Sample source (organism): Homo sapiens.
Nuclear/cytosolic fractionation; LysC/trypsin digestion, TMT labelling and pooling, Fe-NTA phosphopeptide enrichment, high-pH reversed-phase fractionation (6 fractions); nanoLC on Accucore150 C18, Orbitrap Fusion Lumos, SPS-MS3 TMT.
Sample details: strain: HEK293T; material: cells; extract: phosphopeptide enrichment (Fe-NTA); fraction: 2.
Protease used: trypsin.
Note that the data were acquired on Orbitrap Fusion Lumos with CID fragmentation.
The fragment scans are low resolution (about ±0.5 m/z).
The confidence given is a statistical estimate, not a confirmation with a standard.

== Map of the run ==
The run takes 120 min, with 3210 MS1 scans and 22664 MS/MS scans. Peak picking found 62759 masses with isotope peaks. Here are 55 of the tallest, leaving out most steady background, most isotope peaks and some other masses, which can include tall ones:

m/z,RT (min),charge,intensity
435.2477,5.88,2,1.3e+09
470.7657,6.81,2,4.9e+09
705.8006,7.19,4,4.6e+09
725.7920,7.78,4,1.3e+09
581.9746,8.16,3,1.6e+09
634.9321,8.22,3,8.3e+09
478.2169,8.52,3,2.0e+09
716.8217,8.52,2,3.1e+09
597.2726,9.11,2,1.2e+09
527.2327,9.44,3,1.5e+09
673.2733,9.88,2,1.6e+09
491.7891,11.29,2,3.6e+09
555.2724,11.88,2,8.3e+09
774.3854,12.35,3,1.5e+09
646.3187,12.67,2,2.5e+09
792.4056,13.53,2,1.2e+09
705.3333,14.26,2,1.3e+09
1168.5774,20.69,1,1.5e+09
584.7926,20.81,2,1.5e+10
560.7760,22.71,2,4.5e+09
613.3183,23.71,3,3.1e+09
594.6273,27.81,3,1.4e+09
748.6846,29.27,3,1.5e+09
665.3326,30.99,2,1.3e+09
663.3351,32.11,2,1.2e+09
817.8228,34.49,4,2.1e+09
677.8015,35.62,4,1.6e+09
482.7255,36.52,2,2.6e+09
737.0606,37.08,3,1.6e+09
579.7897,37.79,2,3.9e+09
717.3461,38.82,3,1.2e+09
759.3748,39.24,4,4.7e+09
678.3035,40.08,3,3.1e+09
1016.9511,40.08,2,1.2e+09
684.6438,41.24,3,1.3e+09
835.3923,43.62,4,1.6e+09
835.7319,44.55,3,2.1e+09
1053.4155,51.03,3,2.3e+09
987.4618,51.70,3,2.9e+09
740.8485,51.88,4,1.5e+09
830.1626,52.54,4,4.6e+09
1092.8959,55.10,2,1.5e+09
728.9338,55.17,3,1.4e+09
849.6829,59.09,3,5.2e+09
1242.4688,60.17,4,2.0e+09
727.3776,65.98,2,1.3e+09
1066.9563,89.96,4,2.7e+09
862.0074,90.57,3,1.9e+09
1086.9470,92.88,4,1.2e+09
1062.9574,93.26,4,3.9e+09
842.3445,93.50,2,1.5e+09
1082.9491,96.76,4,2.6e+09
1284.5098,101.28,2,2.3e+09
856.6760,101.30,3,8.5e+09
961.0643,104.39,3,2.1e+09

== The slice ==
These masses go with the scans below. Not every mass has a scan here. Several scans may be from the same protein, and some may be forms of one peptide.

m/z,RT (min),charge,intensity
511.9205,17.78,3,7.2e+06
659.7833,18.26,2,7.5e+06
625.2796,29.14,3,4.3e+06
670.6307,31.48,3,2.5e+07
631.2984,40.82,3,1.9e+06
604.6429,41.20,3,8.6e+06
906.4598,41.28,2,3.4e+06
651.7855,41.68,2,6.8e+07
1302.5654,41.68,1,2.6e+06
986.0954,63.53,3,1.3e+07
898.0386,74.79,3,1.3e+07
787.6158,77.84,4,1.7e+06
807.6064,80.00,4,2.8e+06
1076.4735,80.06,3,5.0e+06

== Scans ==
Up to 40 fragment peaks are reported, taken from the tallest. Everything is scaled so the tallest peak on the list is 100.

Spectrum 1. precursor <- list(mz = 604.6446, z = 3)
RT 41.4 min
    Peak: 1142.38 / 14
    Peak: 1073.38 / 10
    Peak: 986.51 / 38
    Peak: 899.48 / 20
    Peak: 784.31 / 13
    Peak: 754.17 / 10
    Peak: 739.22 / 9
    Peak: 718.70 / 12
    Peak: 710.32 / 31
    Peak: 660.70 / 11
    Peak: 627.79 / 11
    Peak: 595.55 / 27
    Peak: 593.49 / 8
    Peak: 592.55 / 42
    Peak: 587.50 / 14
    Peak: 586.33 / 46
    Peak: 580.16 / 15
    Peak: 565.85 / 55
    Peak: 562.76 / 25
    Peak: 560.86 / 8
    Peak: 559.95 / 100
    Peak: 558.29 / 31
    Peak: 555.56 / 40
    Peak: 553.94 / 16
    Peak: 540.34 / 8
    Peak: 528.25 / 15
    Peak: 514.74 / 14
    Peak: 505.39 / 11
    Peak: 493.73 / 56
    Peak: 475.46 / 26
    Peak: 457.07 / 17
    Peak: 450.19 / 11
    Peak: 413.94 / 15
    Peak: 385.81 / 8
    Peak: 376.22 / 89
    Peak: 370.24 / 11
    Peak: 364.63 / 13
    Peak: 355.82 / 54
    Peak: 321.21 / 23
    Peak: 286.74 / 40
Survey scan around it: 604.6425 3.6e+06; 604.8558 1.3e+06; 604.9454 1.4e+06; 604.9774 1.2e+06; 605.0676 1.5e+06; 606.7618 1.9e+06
Shortlist:
  (+229.16)-QLSPEDSSS(+79.97)PVK(+229.16) (high)
Protein: Structure-specific endonuclease subunit EME1 (EME1, Q96AY2)
Ion assignments:
y1	376.22
b7++	493.73
y3++	286.74
b7	986.51
b3	558.29
y2	475.46
y4-H3PO4++	321.21
b6	899.48
y5++	413.94
b8-H2O++	528.25
y7++	514.74
b5	784.31
b6++	450.19
y9++	627.79
y4++	370.24
b8	1073.38
y4	739.22
b3-H2O	540.34

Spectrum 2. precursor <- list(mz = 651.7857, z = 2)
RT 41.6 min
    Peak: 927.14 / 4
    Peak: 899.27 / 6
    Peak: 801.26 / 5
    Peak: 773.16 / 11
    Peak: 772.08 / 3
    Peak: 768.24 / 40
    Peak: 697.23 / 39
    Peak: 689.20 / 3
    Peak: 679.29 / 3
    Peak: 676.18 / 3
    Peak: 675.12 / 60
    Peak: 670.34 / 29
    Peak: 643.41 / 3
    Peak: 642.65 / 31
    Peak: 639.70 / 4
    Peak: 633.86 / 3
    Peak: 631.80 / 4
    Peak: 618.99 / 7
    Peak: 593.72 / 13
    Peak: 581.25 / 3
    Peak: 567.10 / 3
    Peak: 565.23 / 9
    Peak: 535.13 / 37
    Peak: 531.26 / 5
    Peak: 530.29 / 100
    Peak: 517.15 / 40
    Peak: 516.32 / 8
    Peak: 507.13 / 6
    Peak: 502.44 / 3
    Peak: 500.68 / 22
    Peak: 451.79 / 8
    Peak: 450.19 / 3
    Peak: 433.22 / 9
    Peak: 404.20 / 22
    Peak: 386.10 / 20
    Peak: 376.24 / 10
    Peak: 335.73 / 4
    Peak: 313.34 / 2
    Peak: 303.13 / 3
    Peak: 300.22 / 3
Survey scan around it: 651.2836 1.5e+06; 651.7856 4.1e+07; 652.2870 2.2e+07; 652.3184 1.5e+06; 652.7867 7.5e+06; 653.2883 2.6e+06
Shortlist:
  (+42.01)-METMAS(+79.97)PGK(+229.16) (very high)
Protein: Importin subunit alpha-7 (KPNA6, O60684)
Ion assignments:
y3	530.29
b6-H3PO4	675.12
y5	768.24
b4-H2O	517.15
y4	697.23
b4	535.13
parent-H2O++	642.65
y5-H3PO4	670.34
y7++	500.68
b3	404.20
b3-H2O	386.10
b6	773.16
y1	376.24
y8++	565.23
y2	433.22
y8-H3PO4++	516.32
y7-H3PO4++	451.79
a4	507.13
y6-H3PO4	801.26
y3 isotope	531.26
y5-H3PO4++	335.73
b8	927.14
y4-H2O	679.29
b2	303.13
y4-H3PO4++	300.22
y6++	450.19
b6-H3PO4 isotope	676.18

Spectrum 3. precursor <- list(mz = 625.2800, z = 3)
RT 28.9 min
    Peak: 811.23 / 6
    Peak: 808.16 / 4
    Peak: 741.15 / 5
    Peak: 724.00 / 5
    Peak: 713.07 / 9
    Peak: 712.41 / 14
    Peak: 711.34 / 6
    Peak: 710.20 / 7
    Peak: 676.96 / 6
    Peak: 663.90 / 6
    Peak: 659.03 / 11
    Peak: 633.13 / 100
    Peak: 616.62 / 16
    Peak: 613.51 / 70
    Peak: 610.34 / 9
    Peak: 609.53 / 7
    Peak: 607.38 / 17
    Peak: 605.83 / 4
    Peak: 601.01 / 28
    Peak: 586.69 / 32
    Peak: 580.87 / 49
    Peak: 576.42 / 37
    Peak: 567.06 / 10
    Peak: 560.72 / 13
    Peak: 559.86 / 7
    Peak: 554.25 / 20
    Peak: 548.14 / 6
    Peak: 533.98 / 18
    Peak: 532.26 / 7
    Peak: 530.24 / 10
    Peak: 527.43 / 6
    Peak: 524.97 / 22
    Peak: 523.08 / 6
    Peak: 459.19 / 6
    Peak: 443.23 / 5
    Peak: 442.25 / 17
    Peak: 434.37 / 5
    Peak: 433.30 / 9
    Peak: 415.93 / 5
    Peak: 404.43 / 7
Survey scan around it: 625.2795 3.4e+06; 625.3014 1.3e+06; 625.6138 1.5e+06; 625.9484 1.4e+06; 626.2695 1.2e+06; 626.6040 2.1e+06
Shortlist:
  (+229.16)-NDAPT(+79.97)PGTSTT(+79.97)PGLR (moderate)
  (+229.16)-NDAPT(+79.97)PGTST(+79.97)TPGLR (very low)
  (+229.16)-NDAPT(+79.97)PGTS(+79.97)TTPGLR (very low)
Protein: Transducin-like enhancer protein 3 (TLE3, Q04726)
Ion assignments (top candidate):
y10++	533.98
y4	442.25
b3	530.24
b4-NH3	610.34
b8++	532.26
b2	459.19
y7	811.23
y4 isotope	443.23

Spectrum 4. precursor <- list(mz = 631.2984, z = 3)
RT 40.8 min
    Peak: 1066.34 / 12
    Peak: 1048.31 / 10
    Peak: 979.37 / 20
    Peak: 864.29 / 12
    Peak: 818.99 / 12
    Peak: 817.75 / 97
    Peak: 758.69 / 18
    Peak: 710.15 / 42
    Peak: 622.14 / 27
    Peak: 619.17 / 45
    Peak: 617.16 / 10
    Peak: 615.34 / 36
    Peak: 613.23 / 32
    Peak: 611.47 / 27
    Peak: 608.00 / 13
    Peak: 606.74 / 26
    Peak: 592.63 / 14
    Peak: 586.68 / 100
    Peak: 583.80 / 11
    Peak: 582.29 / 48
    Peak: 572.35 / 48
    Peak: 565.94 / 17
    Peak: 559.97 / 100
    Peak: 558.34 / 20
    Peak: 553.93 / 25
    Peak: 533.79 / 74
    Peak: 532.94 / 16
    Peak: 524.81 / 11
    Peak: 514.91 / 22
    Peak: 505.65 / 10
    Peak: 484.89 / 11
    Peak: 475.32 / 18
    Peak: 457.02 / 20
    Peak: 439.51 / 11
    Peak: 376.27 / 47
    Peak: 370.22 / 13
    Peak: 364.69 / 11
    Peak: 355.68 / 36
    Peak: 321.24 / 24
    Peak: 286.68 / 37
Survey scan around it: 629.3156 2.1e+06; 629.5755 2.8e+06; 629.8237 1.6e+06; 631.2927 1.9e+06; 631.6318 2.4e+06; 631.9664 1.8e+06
Against scan 1, this peptide measures about 79.96 Da heavier. The peaks in common include that scan's y1, y2, y3++, y4++ and y7++. Moved by the same mass, divided by the ion's charge: that scan's b5 to 864.29, b6 to 979.37, b7 to 1066.34, b7++ to 533.79.
Shortlist:
  (+229.16)-QLS(+79.97)PEDSSS(+79.97)PVK(+229.16) (high)
Protein: Structure-specific endonuclease subunit EME1 (EME1, Q96AY2)
Ion assignments:
b7++	533.79
y3	572.35
y1	376.27
b11-H3PO4++	710.15
y3++	286.68
y4-H3PO4++	321.24
y7++	514.91
b6	979.37
y2	475.32
y4++	370.22
b7	1066.34
b5	864.29
b7-H3PO4++	484.89
y5-H3PO4++	364.69
b7-H2O++	524.81

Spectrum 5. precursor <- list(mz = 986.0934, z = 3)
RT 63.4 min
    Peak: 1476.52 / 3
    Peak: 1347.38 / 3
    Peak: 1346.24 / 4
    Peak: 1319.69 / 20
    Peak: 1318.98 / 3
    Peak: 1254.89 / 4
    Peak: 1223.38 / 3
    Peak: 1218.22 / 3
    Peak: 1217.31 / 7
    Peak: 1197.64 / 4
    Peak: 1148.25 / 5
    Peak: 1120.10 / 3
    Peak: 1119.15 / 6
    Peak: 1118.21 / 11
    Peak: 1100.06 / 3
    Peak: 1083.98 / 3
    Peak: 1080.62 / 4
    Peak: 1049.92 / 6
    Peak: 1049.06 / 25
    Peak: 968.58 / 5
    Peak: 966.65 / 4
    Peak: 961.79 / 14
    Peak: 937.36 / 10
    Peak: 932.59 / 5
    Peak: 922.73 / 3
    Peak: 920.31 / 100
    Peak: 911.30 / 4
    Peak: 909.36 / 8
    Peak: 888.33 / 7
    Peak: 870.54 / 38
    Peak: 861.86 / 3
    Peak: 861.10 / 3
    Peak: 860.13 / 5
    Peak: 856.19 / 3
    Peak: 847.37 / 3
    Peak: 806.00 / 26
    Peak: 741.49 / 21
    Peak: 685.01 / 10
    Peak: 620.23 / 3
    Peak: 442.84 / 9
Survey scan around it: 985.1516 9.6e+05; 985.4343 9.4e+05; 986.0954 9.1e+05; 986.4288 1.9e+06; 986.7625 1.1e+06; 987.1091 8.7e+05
Shortlist:
  (+229.16)-K(+229.16)APEPEEEIEEVEES(+79.97)EDEGED (very high)
Protein: Zinc finger CCHC-type and RNA-binding motif-containing protein 1 (ZCRB1, Q8TBF4)
Ion assignments:
b12++	920.31
b11++	870.54
b10++	806.00
b14++	1049.06
b9++	741.49
y9	1118.21
b8++	685.01
b4++	442.84
y10	1217.31
y9 isotope	1119.15
y7	860.13
b16-H3PO4++	1148.25
y11	1346.24
b15-H3PO4++	1083.98
b7++	620.23
y11 isotope	1347.38
y7 isotope	861.10
b18++	1318.98
y10 isotope	1218.22

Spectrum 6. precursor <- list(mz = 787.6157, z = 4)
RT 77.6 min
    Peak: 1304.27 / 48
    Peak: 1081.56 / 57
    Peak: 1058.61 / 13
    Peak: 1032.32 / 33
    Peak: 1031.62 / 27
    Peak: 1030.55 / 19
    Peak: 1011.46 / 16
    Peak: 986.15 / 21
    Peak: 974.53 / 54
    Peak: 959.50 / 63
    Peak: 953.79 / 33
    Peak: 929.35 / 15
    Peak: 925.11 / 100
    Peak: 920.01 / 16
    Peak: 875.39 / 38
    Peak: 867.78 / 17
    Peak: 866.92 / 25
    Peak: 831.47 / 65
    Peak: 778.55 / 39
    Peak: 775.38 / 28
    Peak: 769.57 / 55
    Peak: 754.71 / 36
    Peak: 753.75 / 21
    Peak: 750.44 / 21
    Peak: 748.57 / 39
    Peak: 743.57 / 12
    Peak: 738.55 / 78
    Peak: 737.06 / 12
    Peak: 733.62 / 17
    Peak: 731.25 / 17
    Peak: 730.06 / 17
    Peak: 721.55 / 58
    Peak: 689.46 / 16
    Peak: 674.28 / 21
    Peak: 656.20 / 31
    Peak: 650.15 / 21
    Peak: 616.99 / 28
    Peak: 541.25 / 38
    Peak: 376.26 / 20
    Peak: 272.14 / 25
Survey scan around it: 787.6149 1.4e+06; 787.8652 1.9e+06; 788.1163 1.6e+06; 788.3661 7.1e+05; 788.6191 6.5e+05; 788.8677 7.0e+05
Shortlist:
  (+229.16)-Y(+79.97)DSDGDK(+229.16)SDDLVVDVSNEDPATPR (low)
  (+229.16)-YDS(+79.97)DGDK(+229.16)SDDLVVDVSNEDPATPR (very low)
  (+229.16)-YDSDGDK(+229.16)S(+79.97)DDLVVDVSNEDPATPR (very low)
Protein: Transducin-like enhancer protein 3 (TLE3, Q04726)
Ion assignments (top candidate):
b12++	925.11
b15++	1081.56
b13++	974.53
b19++	1304.27
y5	541.25
b11++	875.39
b14++	1032.32
y6	656.20
y2	272.14
y12++	650.15
y9	986.15

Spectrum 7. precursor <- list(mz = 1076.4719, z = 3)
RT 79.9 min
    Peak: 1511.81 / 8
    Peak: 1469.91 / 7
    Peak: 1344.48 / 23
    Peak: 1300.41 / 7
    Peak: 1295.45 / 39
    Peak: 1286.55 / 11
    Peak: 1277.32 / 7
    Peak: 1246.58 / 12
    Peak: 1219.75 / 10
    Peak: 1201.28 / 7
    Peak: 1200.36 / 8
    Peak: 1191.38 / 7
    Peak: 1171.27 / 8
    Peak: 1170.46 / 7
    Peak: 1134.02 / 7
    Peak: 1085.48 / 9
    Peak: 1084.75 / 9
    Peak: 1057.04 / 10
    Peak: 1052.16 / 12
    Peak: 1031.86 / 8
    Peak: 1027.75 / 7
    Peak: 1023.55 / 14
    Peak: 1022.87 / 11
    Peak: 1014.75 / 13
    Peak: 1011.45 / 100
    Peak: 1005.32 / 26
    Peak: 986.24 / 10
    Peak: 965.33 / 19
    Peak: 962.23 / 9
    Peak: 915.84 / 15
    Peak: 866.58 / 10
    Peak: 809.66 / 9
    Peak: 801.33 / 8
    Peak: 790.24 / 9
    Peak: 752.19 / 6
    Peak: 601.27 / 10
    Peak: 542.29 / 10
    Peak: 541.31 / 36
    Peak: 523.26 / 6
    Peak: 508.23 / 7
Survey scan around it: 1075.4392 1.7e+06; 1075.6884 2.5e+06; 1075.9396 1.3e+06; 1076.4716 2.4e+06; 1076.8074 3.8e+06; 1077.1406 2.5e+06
Shortlist:
  (+229.16)-YDS(+79.97)DGDK(+229.16)S(+79.97)DDLVVDVSNEDPATPR (high)
  (+229.16)-Y(+79.97)DSDGDK(+229.16)S(+79.97)DDLVVDVSNEDPATPR (very low)
Protein: Transducin-like enhancer protein 3 (TLE3, Q04726)
Ion assignments (top candidate):
b19-H3PO4++	1295.45
y5	541.31
b13-H2O++	1005.32
b19++	1344.48
b12++ or b13-H3PO4++	965.33
b12-H3PO4++ or b11++	915.84
b13++	1014.75
b14-H3PO4++	1022.87
b18++	1286.55
b11-H3PO4++	866.58
y11++	601.27
y20++	1219.75
y5 isotope	542.29
b4	790.24
y10	1085.48
b10-H3PO4++	809.66
b6	962.23
y18-H3PO4++	1084.75
y14	1511.81
b9++	801.33
b2	508.23
y19++	1191.38
y20-H3PO4++	1170.46
y18++	1134.02
b9-H3PO4++	752.19
y5-H2O	523.26

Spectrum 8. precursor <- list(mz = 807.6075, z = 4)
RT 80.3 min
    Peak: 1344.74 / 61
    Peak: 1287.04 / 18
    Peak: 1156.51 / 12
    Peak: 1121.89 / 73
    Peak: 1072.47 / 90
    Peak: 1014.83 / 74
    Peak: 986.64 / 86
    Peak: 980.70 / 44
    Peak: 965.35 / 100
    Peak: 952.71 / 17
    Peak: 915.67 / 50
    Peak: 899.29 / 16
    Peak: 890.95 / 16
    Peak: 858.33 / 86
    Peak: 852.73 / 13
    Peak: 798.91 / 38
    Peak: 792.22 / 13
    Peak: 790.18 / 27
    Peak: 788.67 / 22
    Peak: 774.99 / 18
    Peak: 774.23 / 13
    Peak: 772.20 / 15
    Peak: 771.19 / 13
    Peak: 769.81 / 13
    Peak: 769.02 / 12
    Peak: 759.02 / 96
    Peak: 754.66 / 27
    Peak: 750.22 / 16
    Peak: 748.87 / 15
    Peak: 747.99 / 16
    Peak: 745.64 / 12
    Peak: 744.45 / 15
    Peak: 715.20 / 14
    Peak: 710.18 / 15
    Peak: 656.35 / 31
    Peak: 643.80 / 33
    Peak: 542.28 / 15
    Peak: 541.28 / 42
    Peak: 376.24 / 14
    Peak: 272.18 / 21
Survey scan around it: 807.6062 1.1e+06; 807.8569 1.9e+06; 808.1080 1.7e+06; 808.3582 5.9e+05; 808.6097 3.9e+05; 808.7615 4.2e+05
Shortlist:
  (+229.16)-YDS(+79.97)DGDK(+229.16)S(+79.97)DDLVVDVSNEDPATPR (very low)
  (+229.16)-Y(+79.97)DSDGDK(+229.16)S(+79.97)DDLVVDVSNEDPATPR (very low)
  (+229.16)-Y(+79.97)DS(+79.97)DGDK(+229.16)SDDLVVDVSNEDPATPR (very low)
Protein: Transducin-like enhancer protein 3 (TLE3, Q04726)
Ion assignments (top candidate):
b12++ or b13-H3PO4++	965.35
y9	986.64
b13++	1014.83
b15++	1121.89
b11++ or b12-H3PO4++	915.67
y5	541.28
y6	656.35
b4	790.18
y2	272.18
b18++	1287.04
y8	899.29
b4-H2O	772.20
y5 isotope	542.28

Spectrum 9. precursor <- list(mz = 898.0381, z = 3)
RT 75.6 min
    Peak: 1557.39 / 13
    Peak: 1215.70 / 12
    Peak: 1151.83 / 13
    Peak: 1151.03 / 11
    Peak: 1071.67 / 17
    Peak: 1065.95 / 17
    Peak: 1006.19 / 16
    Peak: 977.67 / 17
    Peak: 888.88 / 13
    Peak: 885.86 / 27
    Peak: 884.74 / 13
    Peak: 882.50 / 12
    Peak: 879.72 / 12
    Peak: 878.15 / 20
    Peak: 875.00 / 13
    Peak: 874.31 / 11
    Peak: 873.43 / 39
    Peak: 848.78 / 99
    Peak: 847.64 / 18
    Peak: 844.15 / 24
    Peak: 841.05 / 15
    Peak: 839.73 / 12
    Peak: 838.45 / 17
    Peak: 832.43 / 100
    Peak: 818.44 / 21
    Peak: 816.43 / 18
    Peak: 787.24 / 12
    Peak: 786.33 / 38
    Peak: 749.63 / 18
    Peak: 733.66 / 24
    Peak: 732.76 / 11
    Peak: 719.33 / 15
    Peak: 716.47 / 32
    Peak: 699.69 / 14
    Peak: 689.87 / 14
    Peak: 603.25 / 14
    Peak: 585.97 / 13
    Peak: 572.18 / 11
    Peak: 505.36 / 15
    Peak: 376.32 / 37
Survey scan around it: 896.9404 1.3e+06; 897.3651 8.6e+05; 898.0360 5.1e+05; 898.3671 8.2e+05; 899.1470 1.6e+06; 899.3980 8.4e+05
Shortlist:
  (+42.01)-M(+15.99)ADVEDGEETC(+57.02)ALAS(+79.97)HSGSSGSK(+229.16) (very low)
  (+42.01)-M(+15.99)ADVEDGEETC(+57.02)ALASHSGSS(+79.97)GSK(+229.16) (very low)
  (+42.01)-M(+15.99)ADVEDGEETC(+57.02)ALASHSGS(+79.97)SGSK(+229.16) (very low)
Protein: RING-box protein 2 (RNF7, Q9UBF6), if the peptide is right
Ion assignments (top candidate):
y1	376.32
y7	838.45
b6	719.33
y12++	699.69

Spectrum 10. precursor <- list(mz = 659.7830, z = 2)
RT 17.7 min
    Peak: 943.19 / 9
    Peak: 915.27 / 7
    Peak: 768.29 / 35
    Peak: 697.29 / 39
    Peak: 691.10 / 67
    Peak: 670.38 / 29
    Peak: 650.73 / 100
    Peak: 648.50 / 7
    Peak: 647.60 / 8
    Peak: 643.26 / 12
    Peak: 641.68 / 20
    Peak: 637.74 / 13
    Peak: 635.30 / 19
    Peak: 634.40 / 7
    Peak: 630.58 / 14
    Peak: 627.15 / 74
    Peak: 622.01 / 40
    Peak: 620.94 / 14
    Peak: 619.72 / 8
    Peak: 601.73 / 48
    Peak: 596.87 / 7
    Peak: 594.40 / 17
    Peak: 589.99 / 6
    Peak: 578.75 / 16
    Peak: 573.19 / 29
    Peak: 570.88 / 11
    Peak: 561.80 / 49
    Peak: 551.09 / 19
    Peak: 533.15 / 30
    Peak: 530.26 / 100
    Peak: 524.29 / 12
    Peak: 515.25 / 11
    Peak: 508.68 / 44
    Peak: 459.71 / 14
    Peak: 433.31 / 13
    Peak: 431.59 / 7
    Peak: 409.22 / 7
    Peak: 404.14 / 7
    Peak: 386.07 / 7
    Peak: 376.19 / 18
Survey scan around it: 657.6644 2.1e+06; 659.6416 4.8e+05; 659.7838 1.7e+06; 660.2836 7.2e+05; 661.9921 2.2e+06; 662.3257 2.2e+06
Relative to scan 2, this peptide measures about 15.99 Da heavier. Shared peaks include that scan's b3, y1, y2, y3, y4 and y5. Moved by the same mass, divided by the ion's charge: scan 2's b4 to 551.09, b8 to 943.19, y7++ to 508.68, y8++ to 573.19.
Shortlist:
  (+42.01)-METM(+15.99)AS(+79.97)PGK(+229.16) (very high)
Protein: Importin subunit alpha-7 (KPNA6, O60684)
Ion assignments:
parent-H2O++	650.73
y3	530.26
b6-H3PO4	691.10
y7++	508.68
b5	622.01
y4	697.29
y5	768.29
y8++	573.19
y5-H3PO4	670.38
b4	551.09
y1	376.19
y7-H3PO4++	459.71
y2	433.31
y8-H3PO4++	524.29
b8	943.19
y6-H3PO4++	409.22
b3-H2O	386.07
b3	404.14

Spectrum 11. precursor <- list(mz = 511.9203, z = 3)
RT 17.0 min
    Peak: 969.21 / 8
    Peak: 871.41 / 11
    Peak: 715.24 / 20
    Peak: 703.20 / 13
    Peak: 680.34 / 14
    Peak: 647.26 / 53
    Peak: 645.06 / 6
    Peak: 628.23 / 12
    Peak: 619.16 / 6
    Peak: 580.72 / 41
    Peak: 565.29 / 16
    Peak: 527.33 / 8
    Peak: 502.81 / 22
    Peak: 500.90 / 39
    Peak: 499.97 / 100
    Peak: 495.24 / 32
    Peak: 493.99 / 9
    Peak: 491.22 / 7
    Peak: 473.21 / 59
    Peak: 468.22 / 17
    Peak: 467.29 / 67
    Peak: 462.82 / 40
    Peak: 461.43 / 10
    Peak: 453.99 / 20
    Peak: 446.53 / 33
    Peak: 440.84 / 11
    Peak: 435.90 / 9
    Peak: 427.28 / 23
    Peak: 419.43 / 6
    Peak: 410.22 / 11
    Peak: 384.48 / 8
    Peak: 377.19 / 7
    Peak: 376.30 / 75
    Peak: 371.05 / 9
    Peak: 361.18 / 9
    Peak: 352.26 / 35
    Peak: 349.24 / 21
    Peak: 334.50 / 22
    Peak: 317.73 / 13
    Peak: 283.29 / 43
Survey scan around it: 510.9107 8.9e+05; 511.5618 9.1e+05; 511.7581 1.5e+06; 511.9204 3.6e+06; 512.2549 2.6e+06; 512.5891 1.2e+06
Shortlist: not identified

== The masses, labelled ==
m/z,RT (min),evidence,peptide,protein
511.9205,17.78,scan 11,unassigned,-
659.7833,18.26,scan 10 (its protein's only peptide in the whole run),(+42.01)-METM(+15.99)AS(+79.97)PGK(+229.16),KPNA6 (rests on one peptide)
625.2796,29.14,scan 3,(+229.16)-NDAPT(+79.97)PGTSTT(+79.97)PGLR (site uncertain),TLE3
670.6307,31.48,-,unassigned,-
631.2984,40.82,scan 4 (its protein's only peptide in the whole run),(+229.16)-QLS(+79.97)PEDSSS(+79.97)PVK(+229.16),EME1 (rests on one peptide)
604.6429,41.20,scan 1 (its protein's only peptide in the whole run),(+229.16)-QLSPEDSSS(+79.97)PVK(+229.16),EME1 (rests on one peptide)
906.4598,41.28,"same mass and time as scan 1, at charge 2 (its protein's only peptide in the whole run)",(+229.16)-QLSPEDSSS(+79.97)PVK(+229.16),EME1 (rests on one peptide)
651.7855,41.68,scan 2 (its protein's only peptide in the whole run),(+42.01)-METMAS(+79.97)PGK(+229.16),KPNA6 (rests on one peptide)
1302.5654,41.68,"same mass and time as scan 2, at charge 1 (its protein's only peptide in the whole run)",(+42.01)-METMAS(+79.97)PGK(+229.16),KPNA6 (rests on one peptide)
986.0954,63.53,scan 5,(+229.16)-K(+229.16)APEPEEEIEEVEES(+79.97)EDEGED,ZCRB1
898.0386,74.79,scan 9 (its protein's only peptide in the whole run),(+42.01)-M(+15.99)ADVEDGEETC(+57.02)ALAS(+79.97)HSGSSGSK(+229.16) (only a guess),"RNF7, if the peptide is right (rests on one peptide)"
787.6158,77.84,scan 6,(+229.16)-Y(+79.97)DSDGDK(+229.16)SDDLVVDVSNEDPATPR (site uncertain),TLE3
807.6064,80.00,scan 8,(+229.16)-YDS(+79.97)DGDK(+229.16)S(+79.97)DDLVVDVSNEDPATPR (site uncertain),TLE3
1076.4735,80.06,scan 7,(+229.16)-YDS(+79.97)DGDK(+229.16)S(+79.97)DDLVVDVSNEDPATPR (site uncertain),TLE3

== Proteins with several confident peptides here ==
- Scans 3, 6, 7 and 8: 2 peptides of Transducin-like enhancer protein 3 (TLE3, Q04726). These scans cover residues 238-261 and 324-338 of its 772 residues.